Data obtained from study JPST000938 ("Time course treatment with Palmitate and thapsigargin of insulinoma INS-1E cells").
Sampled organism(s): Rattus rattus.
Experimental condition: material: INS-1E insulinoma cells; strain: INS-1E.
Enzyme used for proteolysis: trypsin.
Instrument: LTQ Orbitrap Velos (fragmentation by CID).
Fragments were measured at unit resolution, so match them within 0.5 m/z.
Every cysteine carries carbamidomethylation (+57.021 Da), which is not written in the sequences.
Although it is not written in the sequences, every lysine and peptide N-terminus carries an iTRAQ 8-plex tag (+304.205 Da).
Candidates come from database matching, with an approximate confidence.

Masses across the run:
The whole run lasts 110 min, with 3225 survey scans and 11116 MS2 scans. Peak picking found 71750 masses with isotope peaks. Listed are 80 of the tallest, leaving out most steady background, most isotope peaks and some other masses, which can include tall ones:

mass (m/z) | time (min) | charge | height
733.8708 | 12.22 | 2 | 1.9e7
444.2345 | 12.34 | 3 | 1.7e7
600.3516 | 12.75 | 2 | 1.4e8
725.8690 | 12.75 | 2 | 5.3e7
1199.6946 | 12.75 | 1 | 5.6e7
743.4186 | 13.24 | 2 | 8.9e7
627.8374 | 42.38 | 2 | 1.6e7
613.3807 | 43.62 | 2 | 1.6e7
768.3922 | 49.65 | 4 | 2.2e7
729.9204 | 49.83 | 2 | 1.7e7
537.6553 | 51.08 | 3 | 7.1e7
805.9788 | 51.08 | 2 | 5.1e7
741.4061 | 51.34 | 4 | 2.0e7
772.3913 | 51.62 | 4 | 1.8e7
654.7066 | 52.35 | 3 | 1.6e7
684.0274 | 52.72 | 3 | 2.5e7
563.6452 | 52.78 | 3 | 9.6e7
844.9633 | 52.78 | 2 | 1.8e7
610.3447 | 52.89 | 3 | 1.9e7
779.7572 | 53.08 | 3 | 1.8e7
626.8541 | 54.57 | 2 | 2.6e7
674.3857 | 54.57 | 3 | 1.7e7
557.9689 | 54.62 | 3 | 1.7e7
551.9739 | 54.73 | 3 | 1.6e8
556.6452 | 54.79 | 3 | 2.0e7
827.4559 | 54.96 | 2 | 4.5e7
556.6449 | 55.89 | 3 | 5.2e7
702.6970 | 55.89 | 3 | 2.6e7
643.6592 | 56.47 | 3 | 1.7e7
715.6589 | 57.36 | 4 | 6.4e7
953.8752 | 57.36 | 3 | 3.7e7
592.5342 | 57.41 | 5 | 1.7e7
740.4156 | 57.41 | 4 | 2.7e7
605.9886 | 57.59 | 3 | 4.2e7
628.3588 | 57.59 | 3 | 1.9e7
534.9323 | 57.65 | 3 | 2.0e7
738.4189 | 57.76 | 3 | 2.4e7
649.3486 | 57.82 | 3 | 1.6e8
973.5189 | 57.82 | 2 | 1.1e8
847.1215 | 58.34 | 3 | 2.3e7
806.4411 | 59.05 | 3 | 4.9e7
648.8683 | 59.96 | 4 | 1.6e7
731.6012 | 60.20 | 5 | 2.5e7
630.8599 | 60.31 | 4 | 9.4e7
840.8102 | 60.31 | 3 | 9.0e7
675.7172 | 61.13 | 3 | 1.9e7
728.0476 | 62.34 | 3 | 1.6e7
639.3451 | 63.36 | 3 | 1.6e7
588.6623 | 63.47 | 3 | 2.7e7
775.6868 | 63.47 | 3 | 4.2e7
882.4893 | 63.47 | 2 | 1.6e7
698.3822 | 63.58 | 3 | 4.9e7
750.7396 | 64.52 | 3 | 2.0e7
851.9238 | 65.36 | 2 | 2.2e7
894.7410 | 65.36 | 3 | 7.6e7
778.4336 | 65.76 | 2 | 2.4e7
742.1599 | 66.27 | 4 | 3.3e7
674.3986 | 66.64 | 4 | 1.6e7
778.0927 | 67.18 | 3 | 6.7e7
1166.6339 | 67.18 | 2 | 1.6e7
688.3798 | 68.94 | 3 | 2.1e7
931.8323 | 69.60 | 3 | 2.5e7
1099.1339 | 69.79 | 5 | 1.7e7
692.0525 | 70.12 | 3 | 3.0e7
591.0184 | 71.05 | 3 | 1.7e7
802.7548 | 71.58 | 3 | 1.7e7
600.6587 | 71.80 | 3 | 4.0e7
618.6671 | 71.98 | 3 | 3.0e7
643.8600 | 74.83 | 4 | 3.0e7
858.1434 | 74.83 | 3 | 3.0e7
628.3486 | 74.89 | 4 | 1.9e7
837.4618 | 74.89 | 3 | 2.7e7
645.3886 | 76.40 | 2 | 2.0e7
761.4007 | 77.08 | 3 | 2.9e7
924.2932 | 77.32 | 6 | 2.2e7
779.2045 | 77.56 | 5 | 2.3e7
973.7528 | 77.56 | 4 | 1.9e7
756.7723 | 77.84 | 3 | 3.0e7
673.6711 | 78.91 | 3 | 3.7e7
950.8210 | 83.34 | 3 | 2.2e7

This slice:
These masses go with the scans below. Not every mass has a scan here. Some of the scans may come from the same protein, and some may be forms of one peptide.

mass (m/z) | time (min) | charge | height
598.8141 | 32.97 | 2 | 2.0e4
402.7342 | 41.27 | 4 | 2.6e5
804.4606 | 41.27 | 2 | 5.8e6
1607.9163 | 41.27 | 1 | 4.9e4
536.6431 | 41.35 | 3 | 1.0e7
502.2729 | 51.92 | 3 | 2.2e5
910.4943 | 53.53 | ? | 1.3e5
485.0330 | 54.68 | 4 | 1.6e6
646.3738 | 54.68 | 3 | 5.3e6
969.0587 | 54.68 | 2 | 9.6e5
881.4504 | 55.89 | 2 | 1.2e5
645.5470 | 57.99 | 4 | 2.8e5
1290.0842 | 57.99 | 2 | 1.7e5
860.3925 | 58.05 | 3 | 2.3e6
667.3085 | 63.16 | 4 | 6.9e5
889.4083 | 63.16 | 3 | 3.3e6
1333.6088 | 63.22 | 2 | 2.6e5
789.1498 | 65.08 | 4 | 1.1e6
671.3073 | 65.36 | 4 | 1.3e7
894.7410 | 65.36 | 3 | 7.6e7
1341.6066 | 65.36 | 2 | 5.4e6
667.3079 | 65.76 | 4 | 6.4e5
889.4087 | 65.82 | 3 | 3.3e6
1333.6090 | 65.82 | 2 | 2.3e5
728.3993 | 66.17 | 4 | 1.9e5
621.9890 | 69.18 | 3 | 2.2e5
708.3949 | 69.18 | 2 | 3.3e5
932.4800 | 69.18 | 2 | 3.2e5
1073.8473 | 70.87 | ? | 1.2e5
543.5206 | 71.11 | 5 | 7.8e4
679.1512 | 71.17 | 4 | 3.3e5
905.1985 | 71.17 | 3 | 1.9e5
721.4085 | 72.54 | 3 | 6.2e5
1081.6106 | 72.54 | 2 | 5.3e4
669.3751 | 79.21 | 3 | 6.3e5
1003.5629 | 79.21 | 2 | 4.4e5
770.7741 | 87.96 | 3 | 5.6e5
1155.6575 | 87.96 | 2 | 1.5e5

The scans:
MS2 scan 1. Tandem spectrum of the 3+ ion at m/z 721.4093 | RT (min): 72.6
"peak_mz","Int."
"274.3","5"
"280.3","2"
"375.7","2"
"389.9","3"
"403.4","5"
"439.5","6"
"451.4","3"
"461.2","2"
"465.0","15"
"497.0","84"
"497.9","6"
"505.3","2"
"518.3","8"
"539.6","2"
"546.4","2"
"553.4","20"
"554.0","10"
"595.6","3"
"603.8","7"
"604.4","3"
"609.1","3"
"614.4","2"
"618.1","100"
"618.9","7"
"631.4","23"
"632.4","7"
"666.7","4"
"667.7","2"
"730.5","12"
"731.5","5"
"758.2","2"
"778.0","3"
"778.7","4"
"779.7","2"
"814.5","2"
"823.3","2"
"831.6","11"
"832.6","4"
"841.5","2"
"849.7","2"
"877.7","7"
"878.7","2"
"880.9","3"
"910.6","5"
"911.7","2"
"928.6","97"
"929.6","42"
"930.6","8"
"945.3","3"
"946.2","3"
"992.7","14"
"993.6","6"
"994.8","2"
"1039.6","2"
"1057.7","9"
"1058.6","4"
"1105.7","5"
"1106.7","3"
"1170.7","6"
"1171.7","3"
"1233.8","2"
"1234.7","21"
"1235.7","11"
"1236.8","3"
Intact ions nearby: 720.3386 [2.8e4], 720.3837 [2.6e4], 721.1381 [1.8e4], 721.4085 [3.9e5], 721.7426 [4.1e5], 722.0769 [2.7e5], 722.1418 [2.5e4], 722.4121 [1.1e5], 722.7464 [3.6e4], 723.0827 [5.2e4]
Peak labels:
ion	m/z
y2	274.3
y3	403.4
y4	518.3
y5	631.4
y6	730.5
y7	831.6
y8	928.6
y8++	465.0
y9	1057.7
y10	1170.7
b4	778.7
b4++	389.9
b5	877.7
b5++	439.5
b6	992.7
b6++	497.0
b7	1105.7
b7++	553.4
b8	1234.7
b8++	618.1
b9++	666.7
b12++	823.3
b14++	945.3
y9-H2O	1039.6
y5 isotope	632.4
y6 isotope	731.5
b4 isotope	779.7
y7 isotope	832.6
b5 isotope	878.7
y8 isotope	929.6
b6 isotope	993.6
y9 isotope	1058.6
b7 isotope	1106.7
y10 isotope	1171.7
b8 isotope	1235.7
Likeliest peptide: RAVFVDLEPTVIDEVR, high, 99%

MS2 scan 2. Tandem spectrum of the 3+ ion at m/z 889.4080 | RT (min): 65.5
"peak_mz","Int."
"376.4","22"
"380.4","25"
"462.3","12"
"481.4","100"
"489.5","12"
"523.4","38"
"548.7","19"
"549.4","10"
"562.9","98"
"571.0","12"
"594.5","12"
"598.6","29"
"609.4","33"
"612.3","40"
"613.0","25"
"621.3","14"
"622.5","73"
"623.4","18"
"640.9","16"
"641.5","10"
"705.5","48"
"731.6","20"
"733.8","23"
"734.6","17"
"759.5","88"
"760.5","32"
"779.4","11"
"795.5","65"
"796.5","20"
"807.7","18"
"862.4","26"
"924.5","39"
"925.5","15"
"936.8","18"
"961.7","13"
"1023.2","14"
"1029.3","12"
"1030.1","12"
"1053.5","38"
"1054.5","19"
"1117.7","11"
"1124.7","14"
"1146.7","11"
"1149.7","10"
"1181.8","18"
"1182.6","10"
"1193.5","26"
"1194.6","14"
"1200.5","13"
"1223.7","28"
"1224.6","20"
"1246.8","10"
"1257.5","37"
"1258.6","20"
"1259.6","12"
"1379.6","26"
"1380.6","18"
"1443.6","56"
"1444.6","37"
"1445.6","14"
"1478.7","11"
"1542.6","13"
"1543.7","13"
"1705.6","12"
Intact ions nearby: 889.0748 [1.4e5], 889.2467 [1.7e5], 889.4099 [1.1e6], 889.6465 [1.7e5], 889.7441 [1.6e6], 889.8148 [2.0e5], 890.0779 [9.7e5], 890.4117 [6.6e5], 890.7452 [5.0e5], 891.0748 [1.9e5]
Peak labels:
ion	m/z
y4	462.3
y5	609.4
y7	795.5
y8	924.5
y9	1053.5
y10	1200.5
y11	1257.5
y13	1443.6
y14	1542.6
y15	1705.6
y17++	1023.2
b1	376.4
b2	523.4
b3	622.5
b4	759.5
b4++	380.4
b5	961.7
b5++	481.4
b6	1124.7
b6++	562.9
b7	1223.7
b7++	612.3
b8++	640.9
b9++	705.5
b10++	733.8
b11++	807.7
b13++	936.8
b17++	1146.7
b19++	1246.8
y10-H2O	1182.6
a3	594.5
b3 isotope	623.4
b4 isotope	760.5
y7 isotope	796.5
y8 isotope	925.5
y9 isotope	1054.5
b7 isotope	1224.6
y11 isotope	1258.6
y13 isotope	1444.6
y14 isotope	1543.7
Likeliest peptide: AFVHW[+15.9949]YVGEGM[+15.9949]EEGEFSEAR, fairly high, 85%

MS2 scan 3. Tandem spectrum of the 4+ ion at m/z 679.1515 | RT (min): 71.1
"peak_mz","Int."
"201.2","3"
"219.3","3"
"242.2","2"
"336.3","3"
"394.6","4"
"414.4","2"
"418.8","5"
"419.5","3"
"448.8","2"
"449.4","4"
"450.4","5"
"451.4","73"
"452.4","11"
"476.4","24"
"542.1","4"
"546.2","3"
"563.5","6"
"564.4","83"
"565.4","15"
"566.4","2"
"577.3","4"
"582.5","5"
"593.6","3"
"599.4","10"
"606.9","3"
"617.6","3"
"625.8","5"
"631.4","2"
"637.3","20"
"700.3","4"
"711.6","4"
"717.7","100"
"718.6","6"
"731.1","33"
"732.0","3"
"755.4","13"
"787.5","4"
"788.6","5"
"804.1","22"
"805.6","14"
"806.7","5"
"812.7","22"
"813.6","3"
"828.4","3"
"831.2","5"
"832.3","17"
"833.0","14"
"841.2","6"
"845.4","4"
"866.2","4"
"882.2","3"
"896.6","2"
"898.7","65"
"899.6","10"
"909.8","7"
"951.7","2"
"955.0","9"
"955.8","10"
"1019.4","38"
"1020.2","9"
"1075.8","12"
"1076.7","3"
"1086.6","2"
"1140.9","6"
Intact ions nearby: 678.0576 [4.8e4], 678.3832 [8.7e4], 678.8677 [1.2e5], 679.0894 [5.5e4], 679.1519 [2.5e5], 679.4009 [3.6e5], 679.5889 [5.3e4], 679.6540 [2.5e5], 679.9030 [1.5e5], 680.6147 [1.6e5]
Peak labels:
ion	m/z
y1	451.4
y2	564.4
y4	805.6
y13++	882.2
b3	951.7
b3++	476.4
b8++	731.1
b9++	812.7
b10++	841.2
b11++	898.7
b12++	955.0
b13++	1019.4
b14++	1075.8
y4-NH3	788.6
b10-H2O++	832.3
y1 isotope	452.4
y2 isotope	565.4
y4 isotope	806.7
Likeliest peptide: KVDPDSPLYGDLQLLK, high, 99%

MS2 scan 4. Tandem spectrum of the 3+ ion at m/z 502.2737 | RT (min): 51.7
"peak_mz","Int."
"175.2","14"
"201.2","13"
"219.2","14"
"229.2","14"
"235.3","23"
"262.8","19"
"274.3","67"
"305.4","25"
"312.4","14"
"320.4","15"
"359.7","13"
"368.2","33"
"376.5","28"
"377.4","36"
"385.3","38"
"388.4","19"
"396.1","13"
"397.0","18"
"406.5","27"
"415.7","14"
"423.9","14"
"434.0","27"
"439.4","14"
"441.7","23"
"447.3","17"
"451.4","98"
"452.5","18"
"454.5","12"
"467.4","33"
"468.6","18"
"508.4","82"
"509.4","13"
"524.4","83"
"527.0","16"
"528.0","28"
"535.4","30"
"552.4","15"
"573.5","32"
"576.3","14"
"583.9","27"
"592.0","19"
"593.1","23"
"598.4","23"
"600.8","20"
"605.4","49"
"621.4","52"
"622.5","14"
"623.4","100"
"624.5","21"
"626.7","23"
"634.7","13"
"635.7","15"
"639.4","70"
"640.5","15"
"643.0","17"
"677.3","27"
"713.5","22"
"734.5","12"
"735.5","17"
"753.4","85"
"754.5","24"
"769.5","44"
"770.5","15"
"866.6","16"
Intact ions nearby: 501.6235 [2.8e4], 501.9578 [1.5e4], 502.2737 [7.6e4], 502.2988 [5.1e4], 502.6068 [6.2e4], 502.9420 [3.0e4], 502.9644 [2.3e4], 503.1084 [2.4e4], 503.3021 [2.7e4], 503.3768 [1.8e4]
Peak labels:
ion	m/z
y1	451.4
y2	508.4
y3	639.4
b3	753.4
b4	866.6
b4++	434.0
y3-H2O	621.4
b3-H2O or y4-NH3	735.5
y2 isotope	509.4
y3-H2O isotope	622.5
y3 isotope	640.5
b3 isotope	754.5
Likeliest peptide: M[+15.9949]DWLMGK, medium, 70%

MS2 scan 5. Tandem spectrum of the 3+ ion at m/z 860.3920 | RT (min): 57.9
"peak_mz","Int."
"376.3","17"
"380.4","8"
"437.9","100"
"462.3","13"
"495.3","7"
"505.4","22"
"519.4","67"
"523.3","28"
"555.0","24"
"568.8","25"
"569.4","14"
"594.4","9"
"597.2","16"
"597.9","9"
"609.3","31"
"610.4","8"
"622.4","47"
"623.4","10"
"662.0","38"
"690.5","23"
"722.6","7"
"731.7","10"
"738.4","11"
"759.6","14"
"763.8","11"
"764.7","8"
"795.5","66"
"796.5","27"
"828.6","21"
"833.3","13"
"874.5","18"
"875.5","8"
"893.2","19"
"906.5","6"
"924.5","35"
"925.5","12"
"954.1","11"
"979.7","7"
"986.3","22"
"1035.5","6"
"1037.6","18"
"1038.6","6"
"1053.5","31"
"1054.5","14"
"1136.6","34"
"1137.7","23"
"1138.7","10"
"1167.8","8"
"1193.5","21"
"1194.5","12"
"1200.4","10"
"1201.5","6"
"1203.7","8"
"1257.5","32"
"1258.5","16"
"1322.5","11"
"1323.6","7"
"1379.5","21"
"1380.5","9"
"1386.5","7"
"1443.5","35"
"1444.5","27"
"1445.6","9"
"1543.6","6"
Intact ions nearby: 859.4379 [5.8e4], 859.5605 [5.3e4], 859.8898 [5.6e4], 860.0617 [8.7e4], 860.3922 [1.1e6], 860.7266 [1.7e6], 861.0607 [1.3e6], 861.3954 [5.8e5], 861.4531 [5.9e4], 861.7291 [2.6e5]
Compared with scan 2, the neutral mass is about 87.05 Da lighter. Shared peaks include that scan's y4, y5, y7, y8, y9, y10, y11 and y13. Moved by the same mass, divided by the ion's charge: that scan's b5 to 874.5 (b4 here), b5++ to 437.9 (b4++ here), b6 to 1037.6 (b5 here), b6++ to 519.4 (b5++ here), b7 to 1136.6 (b6 here).
Peak labels:
ion	m/z
y4	462.3
y5	609.3
y6	738.4
y7	795.5
y8	924.5
y9	1053.5
y10	1200.4
y11	1257.5
y12	1386.5
y13	1443.5
y13++	722.6
b4	874.5
b4++	437.9
b5	1037.6
b5++	519.4
b6	1136.6
b6++	568.8
b7	1193.5
b8++	662.0
b9++	690.5
b10++	763.8
b11++	828.6
b12++	893.2
b14++	986.3
b17++	1167.8
y8-H2O	906.5
y9-H2O	1035.5
a2	523.3
y5 isotope	610.4
y7 isotope	796.5
b4 isotope	875.5
y8 isotope	925.5
b5 isotope	1038.6
y9 isotope	1054.5
b6 isotope	1137.7
b7 isotope	1194.5
y10 isotope	1201.5
y11 isotope	1258.5
y13 isotope	1444.5
Likeliest peptide: FVHWYVGEGM[+15.9949]EEGEFSEAR, high, 99%

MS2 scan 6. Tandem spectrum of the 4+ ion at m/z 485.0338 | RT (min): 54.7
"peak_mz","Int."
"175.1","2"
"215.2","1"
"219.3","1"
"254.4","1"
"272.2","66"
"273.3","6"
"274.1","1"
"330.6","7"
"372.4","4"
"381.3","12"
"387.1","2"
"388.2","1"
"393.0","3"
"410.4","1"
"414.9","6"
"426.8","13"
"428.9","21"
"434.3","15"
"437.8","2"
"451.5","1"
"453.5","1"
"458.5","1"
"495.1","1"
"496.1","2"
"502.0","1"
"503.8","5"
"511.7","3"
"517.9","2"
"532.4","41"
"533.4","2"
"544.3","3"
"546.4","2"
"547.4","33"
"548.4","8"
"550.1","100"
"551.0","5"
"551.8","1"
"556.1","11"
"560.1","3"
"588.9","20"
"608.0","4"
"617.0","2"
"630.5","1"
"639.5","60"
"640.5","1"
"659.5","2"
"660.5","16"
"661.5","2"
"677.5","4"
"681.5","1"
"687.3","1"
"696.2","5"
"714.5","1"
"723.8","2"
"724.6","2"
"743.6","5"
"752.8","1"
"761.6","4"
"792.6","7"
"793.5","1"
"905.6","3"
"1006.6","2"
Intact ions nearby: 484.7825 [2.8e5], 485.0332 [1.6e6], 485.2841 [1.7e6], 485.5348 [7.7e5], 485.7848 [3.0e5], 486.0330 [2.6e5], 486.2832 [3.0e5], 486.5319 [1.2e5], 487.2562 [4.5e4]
Peak labels:
ion	m/z
y2	272.2
y6++	532.4
y7++	588.9
y8++	639.5
y8+++	426.8
y9++	696.2
b1	434.3
b2	547.4
b3	660.5
b4	761.6
b4++	381.3
b5-H2O++	428.9
b2 isotope	548.4
b3 isotope	661.5
Likeliest peptide: ELLTLDEKDPR, high, 99%

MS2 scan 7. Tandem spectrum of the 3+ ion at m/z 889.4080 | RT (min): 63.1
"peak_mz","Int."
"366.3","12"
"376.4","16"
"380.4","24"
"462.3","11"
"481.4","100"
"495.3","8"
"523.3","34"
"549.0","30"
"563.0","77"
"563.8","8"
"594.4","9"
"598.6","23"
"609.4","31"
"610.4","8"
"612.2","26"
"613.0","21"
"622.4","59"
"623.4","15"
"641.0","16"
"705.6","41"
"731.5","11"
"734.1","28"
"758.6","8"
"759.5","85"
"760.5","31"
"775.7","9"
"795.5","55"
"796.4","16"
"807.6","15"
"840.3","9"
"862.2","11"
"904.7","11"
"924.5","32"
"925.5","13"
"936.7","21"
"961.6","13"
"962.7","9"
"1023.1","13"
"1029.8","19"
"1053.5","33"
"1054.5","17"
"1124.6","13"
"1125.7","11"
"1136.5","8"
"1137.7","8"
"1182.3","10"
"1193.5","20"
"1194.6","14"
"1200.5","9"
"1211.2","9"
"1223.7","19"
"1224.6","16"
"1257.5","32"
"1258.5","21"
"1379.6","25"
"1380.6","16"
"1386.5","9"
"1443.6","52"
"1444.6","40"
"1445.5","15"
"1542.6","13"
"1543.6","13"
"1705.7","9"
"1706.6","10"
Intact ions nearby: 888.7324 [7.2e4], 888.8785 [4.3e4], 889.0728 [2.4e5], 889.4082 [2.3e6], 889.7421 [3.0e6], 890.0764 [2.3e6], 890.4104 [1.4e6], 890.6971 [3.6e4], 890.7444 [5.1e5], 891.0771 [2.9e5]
Same precursor as scan 2, but 2 min earlier. Recurring here: that scan's y8, y9, y10, y11, y13, y14, y15 and y17++.
Peak labels:
ion	m/z
y4	462.3
y5	609.4
y7	795.5
y8	924.5
y9	1053.5
y10	1200.5
y11	1257.5
y12	1386.5
y13	1443.6
y14	1542.6
y15	1705.7
y17++	1023.1
b1	376.4
b2	523.3
b3	622.4
b4	759.5
b4++	380.4
b5	961.6
b5++	481.4
b6	1124.6
b6++	563.0
b7	1223.7
b8++	641.0
b9++	705.6
b10++	734.1
b11++	807.6
b13++	936.7
b15++	1029.8
b18++	1211.2
a2	495.3
a3	594.4
a4	731.5
y5 isotope	610.4
b3 isotope	623.4
b4 isotope	760.5
y7 isotope	796.4
y8 isotope	925.5
b5 isotope	962.7
y9 isotope	1054.5
b6 isotope	1125.7
b7 isotope	1224.6
y11 isotope	1258.5
y13 isotope	1444.6
y14 isotope	1543.6
y15 isotope	1706.6
Likeliest peptide: AFVHW[+15.9949]YVGEGM[+15.9949]EEGEFSEAR, fairly high, 85%; AFVH[+15.9949]WYVGEGM[+15.9949]EEGEFSEAR, very low, 5%
These differ only in where the modification sits.

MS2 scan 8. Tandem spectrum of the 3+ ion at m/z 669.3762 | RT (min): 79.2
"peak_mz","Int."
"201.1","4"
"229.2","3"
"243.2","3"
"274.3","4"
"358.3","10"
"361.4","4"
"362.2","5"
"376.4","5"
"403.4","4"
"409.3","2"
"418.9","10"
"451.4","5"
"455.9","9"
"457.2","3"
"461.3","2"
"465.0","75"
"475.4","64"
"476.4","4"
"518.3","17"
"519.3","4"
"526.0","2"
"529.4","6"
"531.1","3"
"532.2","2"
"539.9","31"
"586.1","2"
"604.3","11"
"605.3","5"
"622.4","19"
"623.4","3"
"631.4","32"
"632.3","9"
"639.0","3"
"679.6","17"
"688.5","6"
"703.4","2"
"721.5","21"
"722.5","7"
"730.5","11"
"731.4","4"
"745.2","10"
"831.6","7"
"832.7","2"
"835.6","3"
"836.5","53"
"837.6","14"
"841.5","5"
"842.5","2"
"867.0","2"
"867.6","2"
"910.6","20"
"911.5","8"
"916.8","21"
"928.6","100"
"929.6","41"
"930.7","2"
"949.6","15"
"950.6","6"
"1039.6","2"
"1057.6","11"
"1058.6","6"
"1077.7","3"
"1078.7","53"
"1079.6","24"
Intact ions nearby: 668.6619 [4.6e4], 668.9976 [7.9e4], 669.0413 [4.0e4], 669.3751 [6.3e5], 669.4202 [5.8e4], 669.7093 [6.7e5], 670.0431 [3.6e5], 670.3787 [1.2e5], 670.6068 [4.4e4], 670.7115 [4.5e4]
Against scan 1, this peptide measures about 156.10 Da lighter. Recurring here: that scan's y3, y4, y5, y6, y7, y8, y8++ and y9. Shifted by that mass, divided by the ion's charge: scan 1's b4 to 622.4 (b3 here), b5 to 721.5 (b4 here), b6 to 836.5 (b5 here), b6++ to 418.9 (b5++ here), b7 to 949.6 (b6 here).
Peak labels:
ion	m/z
y2	274.3
y3	403.4
y4	518.3
y5	631.4
y6	730.5
y7	831.6
y8	928.6
y8++	465.0
y9	1057.6
y9++	529.4
y10++	586.1
b1	376.4
b2	475.4
b3	622.4
b4	721.5
b5	836.5
b5++	418.9
b6	949.6
b7	1078.7
b7++	539.9
b9++	639.0
b10++	688.5
b11++	745.2
b13++	867.0
b14++	916.8
y8-H2O	910.6
y8-H2O++	455.9
y9-H2O	1039.6
b4-H2O	703.4
b10-H2O++	679.6
b2 isotope	476.4
y4 isotope	519.3
b3 isotope	623.4
y5 isotope	632.3
b4 isotope	722.5
y6 isotope	731.4
y7 isotope	832.7
b5 isotope	837.6
y8 isotope	929.6
b6 isotope	950.6
y9 isotope	1058.6
b7 isotope	1079.6
Likeliest peptide: AVFVDLEPTVIDEVR, high, 99%

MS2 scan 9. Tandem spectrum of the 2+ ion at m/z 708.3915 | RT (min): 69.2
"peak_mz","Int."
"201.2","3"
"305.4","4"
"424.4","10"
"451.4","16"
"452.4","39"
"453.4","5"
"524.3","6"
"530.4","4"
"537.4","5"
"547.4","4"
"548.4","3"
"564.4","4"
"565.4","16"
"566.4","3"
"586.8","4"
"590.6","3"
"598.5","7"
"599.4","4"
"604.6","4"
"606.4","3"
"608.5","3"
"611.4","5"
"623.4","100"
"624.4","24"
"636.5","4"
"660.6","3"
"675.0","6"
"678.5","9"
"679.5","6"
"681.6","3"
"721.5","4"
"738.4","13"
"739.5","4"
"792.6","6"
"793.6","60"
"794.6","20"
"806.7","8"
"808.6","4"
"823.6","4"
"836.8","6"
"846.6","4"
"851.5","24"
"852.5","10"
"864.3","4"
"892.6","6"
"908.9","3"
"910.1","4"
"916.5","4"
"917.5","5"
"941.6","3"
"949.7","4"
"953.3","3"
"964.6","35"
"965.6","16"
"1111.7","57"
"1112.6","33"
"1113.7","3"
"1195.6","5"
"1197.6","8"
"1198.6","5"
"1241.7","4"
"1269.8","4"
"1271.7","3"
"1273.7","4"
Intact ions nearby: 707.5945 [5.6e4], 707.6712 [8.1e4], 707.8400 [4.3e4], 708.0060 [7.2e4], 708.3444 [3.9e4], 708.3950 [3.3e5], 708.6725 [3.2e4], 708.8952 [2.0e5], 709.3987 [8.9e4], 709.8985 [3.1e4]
Peak labels:
ion	m/z
y4	524.3
y5	623.4
y6	738.4
y7	851.5
y8	964.6
b1	452.4
b2	565.4
b3	678.5
b4	793.6
b5	892.6
b6	949.7
b8	1241.7
y5-NH3	606.4
b2-H2O	547.4
b3-H2O	660.6
a1	424.4
a2	537.4
b1 isotope	453.4
b2 isotope	566.4
y5 isotope	624.4
y6 isotope	739.5
b4 isotope	794.6
y7 isotope	852.5
y8 isotope	965.6
Likeliest peptide: FIIDVGYER, high, 99%

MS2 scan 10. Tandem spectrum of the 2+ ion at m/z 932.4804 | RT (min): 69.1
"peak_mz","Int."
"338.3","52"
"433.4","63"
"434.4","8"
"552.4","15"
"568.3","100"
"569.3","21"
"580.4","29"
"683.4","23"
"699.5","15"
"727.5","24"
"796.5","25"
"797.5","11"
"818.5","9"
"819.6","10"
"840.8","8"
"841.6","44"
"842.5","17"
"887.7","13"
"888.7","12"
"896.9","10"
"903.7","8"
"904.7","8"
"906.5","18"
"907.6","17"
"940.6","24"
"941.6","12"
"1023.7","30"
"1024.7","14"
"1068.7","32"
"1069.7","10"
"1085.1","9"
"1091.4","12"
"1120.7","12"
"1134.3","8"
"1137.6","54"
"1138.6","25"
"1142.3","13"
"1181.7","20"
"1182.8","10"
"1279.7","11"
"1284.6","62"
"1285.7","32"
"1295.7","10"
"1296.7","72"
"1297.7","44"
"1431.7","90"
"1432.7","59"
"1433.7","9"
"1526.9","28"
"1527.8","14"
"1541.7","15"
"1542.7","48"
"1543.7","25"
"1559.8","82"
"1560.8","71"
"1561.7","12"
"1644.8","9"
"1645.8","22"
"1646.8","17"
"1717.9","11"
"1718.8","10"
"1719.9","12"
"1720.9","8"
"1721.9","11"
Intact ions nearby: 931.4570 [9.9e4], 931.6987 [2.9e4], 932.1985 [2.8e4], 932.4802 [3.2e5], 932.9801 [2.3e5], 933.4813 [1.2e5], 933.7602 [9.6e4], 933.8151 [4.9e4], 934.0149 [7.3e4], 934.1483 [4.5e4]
Peak labels:
ion	m/z
y2	338.3
y4	568.3
y5	683.4
y6	796.5
y8	1023.7
y9	1137.6
y10	1284.6
y11	1431.7
b1	433.4
b2	580.4
b3	727.5
b4	841.6
b5	940.6
b6	1068.7
b7	1181.7
b8	1296.7
b10	1526.9
y7-H2O	906.5
y9-NH3	1120.7
b8-NH3	1279.7
a2	552.4
a3	699.5
b1 isotope	434.4
y4 isotope	569.3
y6 isotope	797.5
b4 isotope	842.5
b5 isotope	941.6
y8 isotope	1024.7
b6 isotope	1069.7
y9 isotope	1138.6
b7 isotope	1182.8
y10 isotope	1285.7
b8 isotope	1297.7
y11 isotope	1432.7
b10 isotope	1527.8
Likeliest peptide: QFFNVQLDTEYR, high, 99%

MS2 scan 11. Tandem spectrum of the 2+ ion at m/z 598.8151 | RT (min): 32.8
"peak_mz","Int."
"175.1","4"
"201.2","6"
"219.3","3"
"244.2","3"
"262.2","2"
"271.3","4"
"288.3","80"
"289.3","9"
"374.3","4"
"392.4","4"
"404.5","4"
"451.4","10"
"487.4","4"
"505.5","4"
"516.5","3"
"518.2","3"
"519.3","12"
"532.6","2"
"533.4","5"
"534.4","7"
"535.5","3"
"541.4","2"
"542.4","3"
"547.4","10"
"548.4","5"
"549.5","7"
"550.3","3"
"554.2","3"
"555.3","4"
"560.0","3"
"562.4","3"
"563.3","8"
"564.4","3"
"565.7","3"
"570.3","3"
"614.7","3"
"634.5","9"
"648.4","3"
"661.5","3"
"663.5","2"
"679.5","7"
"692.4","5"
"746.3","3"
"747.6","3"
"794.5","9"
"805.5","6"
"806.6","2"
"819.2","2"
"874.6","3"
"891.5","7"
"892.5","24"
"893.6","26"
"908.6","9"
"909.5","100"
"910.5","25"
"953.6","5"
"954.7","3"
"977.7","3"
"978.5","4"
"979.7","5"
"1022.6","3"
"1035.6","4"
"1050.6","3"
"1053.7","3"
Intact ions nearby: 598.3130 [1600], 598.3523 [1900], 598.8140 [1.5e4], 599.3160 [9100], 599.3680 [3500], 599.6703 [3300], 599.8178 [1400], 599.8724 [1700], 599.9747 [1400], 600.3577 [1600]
Peak labels:
ion	m/z
y1	175.1
y2	288.3
y4	563.3
y5	692.4
y6	805.5
b1	392.4
b2	505.5
b3	634.5
b4	794.5
b5	909.5
b6	1022.6
y2-NH3	271.3
b2-H2O	487.4
b5-H2O	891.5
y4 isotope	564.4
y6 isotope	806.6
b5 isotope	910.5
Likeliest peptide: SIECDIR, high, 99%

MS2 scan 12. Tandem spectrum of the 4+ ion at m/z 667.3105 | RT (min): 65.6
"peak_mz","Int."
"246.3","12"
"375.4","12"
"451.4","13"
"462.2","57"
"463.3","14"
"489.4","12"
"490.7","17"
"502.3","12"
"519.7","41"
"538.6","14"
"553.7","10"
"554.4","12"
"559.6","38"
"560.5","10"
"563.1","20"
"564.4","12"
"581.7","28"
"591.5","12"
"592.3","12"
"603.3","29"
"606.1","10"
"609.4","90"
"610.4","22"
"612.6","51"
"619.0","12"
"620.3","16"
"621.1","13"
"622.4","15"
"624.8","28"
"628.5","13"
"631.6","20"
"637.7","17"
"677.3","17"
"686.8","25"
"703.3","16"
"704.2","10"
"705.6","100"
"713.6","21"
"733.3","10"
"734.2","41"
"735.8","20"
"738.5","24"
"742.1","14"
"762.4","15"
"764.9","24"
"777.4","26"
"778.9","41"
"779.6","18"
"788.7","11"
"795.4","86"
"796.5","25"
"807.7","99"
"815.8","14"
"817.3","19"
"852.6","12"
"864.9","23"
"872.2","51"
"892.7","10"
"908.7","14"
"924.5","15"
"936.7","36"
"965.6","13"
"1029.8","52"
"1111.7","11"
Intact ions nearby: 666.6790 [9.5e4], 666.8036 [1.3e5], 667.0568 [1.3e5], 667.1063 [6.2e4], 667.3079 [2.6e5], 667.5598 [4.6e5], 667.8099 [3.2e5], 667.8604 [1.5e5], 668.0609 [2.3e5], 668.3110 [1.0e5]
Peak labels:
ion	m/z
y2	246.3
y3	375.4
y4	462.2
y5	609.4
y6	738.5
y7	795.4
y8	924.5
b3	622.4
b6++	563.1
b7++	612.6
b9++	705.6
b10++	734.2
b11++	807.7
b12++	872.2
b13++	936.7
b15++	1029.8
y7-H2O	777.4
y4 isotope	463.3
y5 isotope	610.4
y7 isotope	796.5
Likeliest peptide: AFVHW[+15.9949]YVGEGM[+15.9949]EEGEFSEAR, low, 45%; AFVH[+15.9949]WYVGEGM[+15.9949]EEGEFSEAR, very low, 25%; AFVH[+15.9949]W[+15.9949]YVGEGMEEGEFSEAR, very low, 5%
These differ only in where the modification sits.

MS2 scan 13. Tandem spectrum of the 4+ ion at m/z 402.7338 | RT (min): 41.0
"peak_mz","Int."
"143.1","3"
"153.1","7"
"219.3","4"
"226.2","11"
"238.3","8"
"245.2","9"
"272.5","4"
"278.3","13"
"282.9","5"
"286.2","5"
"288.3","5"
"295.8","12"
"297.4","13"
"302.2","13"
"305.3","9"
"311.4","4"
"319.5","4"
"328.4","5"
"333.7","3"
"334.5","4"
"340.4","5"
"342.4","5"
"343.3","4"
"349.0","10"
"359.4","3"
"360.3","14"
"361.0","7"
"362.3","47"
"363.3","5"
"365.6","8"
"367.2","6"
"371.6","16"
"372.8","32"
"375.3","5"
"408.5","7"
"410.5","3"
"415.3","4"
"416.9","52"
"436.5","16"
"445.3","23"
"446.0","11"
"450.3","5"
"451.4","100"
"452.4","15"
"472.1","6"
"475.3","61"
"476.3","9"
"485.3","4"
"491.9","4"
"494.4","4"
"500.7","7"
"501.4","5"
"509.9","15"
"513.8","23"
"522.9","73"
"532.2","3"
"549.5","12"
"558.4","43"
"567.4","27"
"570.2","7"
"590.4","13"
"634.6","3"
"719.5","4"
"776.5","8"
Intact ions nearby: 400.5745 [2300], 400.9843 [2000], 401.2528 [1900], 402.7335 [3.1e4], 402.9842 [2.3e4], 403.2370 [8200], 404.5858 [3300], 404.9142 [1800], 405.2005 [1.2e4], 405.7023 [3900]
Peak labels:
ion	m/z
y1	451.4
y1++	226.2
y5++	416.9
y6++	445.3
y7++	509.9
y8++	567.4
b1	362.3
b2	475.3
b3	590.4
b4	719.5
b5	776.5
b8++	522.9
y8-H2O++	558.4
b8-H2O++	513.8
b1 isotope	363.3
y1 isotope	452.4
b2 isotope	476.3
Likeliest peptide: GIDEGPNGLK, high, 99%

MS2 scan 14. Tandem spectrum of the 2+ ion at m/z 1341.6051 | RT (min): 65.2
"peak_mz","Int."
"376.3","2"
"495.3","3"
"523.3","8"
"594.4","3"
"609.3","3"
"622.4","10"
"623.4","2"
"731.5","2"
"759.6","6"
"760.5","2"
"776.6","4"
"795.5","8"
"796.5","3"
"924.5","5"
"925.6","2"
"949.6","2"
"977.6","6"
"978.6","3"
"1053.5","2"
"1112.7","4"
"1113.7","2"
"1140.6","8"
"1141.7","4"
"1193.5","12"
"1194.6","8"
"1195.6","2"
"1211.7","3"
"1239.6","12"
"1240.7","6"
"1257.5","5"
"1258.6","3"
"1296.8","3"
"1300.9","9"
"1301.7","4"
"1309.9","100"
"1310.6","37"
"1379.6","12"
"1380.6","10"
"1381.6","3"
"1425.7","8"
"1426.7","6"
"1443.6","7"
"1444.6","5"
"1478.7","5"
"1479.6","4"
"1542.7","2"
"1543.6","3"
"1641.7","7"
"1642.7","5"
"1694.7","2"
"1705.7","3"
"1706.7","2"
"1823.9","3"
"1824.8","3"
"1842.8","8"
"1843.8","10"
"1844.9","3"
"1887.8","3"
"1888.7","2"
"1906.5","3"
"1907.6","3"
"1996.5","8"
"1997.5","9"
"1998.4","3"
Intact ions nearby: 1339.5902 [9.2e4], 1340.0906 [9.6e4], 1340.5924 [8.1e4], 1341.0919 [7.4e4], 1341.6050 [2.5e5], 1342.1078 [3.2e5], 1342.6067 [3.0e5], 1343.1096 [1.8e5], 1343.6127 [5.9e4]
Relative to scan 2, the neutral mass is about 15.99 Da heavier. The peaks in common include that scan's y5, y7, y8, y9, y11, y13, y14 and y15. Shifted by that mass: that scan's b5 to 977.6, b6 to 1140.6, b7 to 1239.6.
Peak labels:
ion	m/z
y5	609.3
y7	795.5
y8	924.5
y9	1053.5
y11	1257.5
y13	1443.6
y14	1542.7
y15	1705.7
b1	376.3
b2	523.3
b3	622.4
b4	759.6
b5	977.6
b6	1140.6
b7	1239.6
b8	1296.8
b9	1425.7
b13	1887.8
a2	495.3
a3	594.4
a4	731.5
a5	949.6
a6	1112.7
a7	1211.7
b3 isotope	623.4
b4 isotope	760.5
y7 isotope	796.5
y8 isotope	925.6
b5 isotope	978.6
b6 isotope	1141.7
b7 isotope	1240.7
y11 isotope	1258.6
b9 isotope	1426.7
y13 isotope	1444.6
y15 isotope	1706.7
b13 isotope	1888.7
Likeliest peptide: AFVHW[+31.9898]YVGEGM[+15.9949]EEGEFSEAR, fairly high, 90%

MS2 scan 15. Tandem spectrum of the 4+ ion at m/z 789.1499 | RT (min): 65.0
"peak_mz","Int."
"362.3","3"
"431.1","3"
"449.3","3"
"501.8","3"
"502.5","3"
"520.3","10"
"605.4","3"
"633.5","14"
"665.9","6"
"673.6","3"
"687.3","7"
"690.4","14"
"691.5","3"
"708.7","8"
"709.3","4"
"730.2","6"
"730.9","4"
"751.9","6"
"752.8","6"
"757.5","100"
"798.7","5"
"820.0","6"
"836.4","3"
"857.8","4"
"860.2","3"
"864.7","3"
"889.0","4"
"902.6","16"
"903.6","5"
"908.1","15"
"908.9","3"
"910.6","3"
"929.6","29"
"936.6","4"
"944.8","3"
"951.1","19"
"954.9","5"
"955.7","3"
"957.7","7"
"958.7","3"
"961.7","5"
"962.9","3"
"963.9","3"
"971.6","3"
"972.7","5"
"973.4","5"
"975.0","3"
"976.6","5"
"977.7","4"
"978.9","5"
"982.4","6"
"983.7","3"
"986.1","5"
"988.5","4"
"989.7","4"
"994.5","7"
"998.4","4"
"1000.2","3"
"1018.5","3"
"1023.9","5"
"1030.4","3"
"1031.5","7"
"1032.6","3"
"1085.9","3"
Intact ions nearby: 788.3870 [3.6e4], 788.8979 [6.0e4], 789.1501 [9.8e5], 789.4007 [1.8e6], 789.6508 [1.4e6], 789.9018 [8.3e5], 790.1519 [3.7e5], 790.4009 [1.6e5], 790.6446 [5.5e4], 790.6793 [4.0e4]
Peak labels:
ion	m/z
y18+++	708.7
b1	362.3
b2	449.3
b3	520.3
b4	633.5
b8	1031.5
b24+++	951.1
y5 or b5	690.4
b7 or y24+++	902.6
b8 isotope	1032.6
Likeliest peptide: GSALGPDEAGGELERLM[+15.9949]VTM[+15.9949]LTERER, fairly high, 90%

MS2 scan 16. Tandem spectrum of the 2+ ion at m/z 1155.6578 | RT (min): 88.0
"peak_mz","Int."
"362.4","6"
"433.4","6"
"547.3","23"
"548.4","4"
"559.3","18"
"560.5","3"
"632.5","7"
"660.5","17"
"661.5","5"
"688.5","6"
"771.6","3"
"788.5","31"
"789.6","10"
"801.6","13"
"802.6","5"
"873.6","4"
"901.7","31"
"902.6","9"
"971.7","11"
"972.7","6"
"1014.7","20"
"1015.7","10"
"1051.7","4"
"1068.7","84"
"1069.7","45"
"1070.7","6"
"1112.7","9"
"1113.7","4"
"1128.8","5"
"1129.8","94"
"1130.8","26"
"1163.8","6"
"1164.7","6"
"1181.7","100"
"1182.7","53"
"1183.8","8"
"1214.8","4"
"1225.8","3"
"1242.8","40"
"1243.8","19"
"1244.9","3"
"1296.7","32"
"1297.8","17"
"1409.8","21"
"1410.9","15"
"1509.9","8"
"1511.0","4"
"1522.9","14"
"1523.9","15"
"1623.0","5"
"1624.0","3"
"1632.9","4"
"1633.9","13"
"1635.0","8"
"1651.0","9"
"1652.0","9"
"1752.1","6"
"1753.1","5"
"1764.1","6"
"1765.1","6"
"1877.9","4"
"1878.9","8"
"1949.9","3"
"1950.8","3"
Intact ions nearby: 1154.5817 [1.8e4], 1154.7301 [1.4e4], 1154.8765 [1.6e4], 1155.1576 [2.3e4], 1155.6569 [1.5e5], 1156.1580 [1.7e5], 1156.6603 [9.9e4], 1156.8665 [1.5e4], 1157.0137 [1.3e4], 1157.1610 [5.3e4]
Peak labels:
ion	m/z
y6	559.3
y7	688.5
y8	801.6
y10	971.7
y11	1068.7
y12	1181.7
y13	1296.7
y14	1409.8
y15	1522.9
y16	1651.0
y17	1764.1
b1	362.4
b2	433.4
b3	547.3
b4	660.5
b5	788.5
b6	901.7
b7	1014.7
b8	1129.8
b9	1242.8
b12	1509.9
b13	1623.0
b14	1752.1
y11-NH3	1051.7
y12-H2O	1163.8
y12-NH3	1164.7
y16-H2O	1632.9
y16-NH3	1633.9
b5-NH3	771.6
b8-NH3	1112.7
b9-NH3	1225.8
a4	632.5
a6	873.6
a9	1214.8
b3 isotope	548.4
y6 isotope	560.5
b4 isotope	661.5
b5 isotope	789.6
y8 isotope	802.6
b6 isotope	902.6
y10 isotope	972.7
b7 isotope	1015.7
y11 isotope	1069.7
b8-NH3 isotope	1113.7
b8 isotope	1130.8
y12 isotope	1182.7
b9 isotope	1243.8
y13 isotope	1297.8
y14 isotope	1410.9
b12 isotope	1511.0
y15 isotope	1523.9
b13 isotope	1624.0
y16-NH3 isotope	1635.0
y16 isotope	1652.0
b14 isotope	1753.1
y17 isotope	1765.1
Likeliest peptide: GANIQLLDLPGIIEGAAQGR, high, 99%

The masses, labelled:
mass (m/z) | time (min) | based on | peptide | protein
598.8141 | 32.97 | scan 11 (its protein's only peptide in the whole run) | SIECDIR | Mki67 (rests on one peptide)
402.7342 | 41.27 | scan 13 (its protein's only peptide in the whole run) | GIDEGPNGLK | Gpd1 (rests on one peptide)
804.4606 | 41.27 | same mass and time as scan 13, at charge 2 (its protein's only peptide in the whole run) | GIDEGPNGLK | Gpd1 (rests on one peptide)
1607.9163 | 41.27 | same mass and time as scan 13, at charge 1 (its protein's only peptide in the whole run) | GIDEGPNGLK | Gpd1 (rests on one peptide)
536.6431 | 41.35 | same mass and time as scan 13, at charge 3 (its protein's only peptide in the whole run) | GIDEGPNGLK | Gpd1 (rests on one peptide)
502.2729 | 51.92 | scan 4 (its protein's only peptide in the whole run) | M[+15.9949]DWLMGK (uncertain) | Mob2, if the peptide is right (rests on one peptide)
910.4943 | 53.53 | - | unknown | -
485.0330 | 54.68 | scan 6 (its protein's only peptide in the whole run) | ELLTLDEKDPR | Rps9 (rests on one peptide)
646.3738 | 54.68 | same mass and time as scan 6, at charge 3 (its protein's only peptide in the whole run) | ELLTLDEKDPR | Rps9 (rests on one peptide)
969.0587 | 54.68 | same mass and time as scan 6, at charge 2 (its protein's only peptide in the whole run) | ELLTLDEKDPR | Rps9 (rests on one peptide)
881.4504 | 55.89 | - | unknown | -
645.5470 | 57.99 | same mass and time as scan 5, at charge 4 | FVHWYVGEGM[+15.9949]EEGEFSEAR | Tuba1a (or a close relative)
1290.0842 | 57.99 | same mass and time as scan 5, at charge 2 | FVHWYVGEGM[+15.9949]EEGEFSEAR | Tuba1a (or a close relative)
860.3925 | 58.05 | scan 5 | FVHWYVGEGM[+15.9949]EEGEFSEAR | Tuba1a (or a close relative)
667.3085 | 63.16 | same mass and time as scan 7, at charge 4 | AFVHW[+15.9949]YVGEGM[+15.9949]EEGEFSEAR (site uncertain) | Tuba1a (or a close relative)
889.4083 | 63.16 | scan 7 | AFVHW[+15.9949]YVGEGM[+15.9949]EEGEFSEAR (site uncertain) | Tuba1a (or a close relative)
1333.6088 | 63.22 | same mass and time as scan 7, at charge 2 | AFVHW[+15.9949]YVGEGM[+15.9949]EEGEFSEAR (site uncertain) | Tuba1a (or a close relative)
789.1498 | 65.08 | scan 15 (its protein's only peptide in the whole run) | GSALGPDEAGGELERLM[+15.9949]VTM[+15.9949]LTERER | RCG54528 (A6JB13) (rests on one peptide)
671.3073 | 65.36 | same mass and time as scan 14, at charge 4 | AFVHW[+31.9898]YVGEGM[+15.9949]EEGEFSEAR | Tuba1a (or a close relative)
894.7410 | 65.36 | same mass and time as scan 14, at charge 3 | AFVHW[+31.9898]YVGEGM[+15.9949]EEGEFSEAR | Tuba1a (or a close relative)
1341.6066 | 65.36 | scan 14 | AFVHW[+31.9898]YVGEGM[+15.9949]EEGEFSEAR | Tuba1a (or a close relative)
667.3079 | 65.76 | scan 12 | AFVHW[+15.9949]YVGEGM[+15.9949]EEGEFSEAR (only a guess) | Tuba1a (or a close relative), if the peptide is right
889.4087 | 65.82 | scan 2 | AFVHW[+15.9949]YVGEGM[+15.9949]EEGEFSEAR | Tuba1a (or a close relative)
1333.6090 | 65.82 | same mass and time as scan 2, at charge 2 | AFVHW[+15.9949]YVGEGM[+15.9949]EEGEFSEAR | Tuba1a (or a close relative)
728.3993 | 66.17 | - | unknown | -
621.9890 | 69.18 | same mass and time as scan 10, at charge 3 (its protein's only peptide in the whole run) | QFFNVQLDTEYR | Stard7 (rests on one peptide)
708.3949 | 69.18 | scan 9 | FIIDVGYER | a variant or close relative of Actr3
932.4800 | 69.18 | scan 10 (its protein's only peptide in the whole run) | QFFNVQLDTEYR | Stard7 (rests on one peptide)
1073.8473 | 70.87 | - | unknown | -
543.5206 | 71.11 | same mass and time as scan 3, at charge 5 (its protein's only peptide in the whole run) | KVDPDSPLYGDLQLLK | Ube2q2l (rests on one peptide)
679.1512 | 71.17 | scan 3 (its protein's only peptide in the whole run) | KVDPDSPLYGDLQLLK | Ube2q2l (rests on one peptide)
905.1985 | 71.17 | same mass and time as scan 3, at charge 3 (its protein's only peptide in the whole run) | KVDPDSPLYGDLQLLK | Ube2q2l (rests on one peptide)
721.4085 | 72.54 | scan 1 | RAVFVDLEPTVIDEVR | Tuba1a (or a close relative)
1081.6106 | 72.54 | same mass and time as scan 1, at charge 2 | RAVFVDLEPTVIDEVR | Tuba1a (or a close relative)
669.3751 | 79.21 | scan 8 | AVFVDLEPTVIDEVR | Tuba1a (or a close relative)
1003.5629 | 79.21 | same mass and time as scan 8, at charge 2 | AVFVDLEPTVIDEVR | Tuba1a (or a close relative)
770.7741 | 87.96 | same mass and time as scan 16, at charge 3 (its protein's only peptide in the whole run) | GANIQLLDLPGIIEGAAQGR | Drg2 (rests on one peptide)
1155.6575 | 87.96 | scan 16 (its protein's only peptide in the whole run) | GANIQLLDLPGIIEGAAQGR | Drg2 (rests on one peptide)

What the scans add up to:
- Scans 1, 2, 5, 7, 8 and 14: 4 peptides of Tubulin alpha-1A chain (Tuba1a, P68370, Rattus norvegicus). These scans cover residues 64-79 and 403-422 of its 451 residues. Each could also come from a close relative. Scan 12 may belong here too.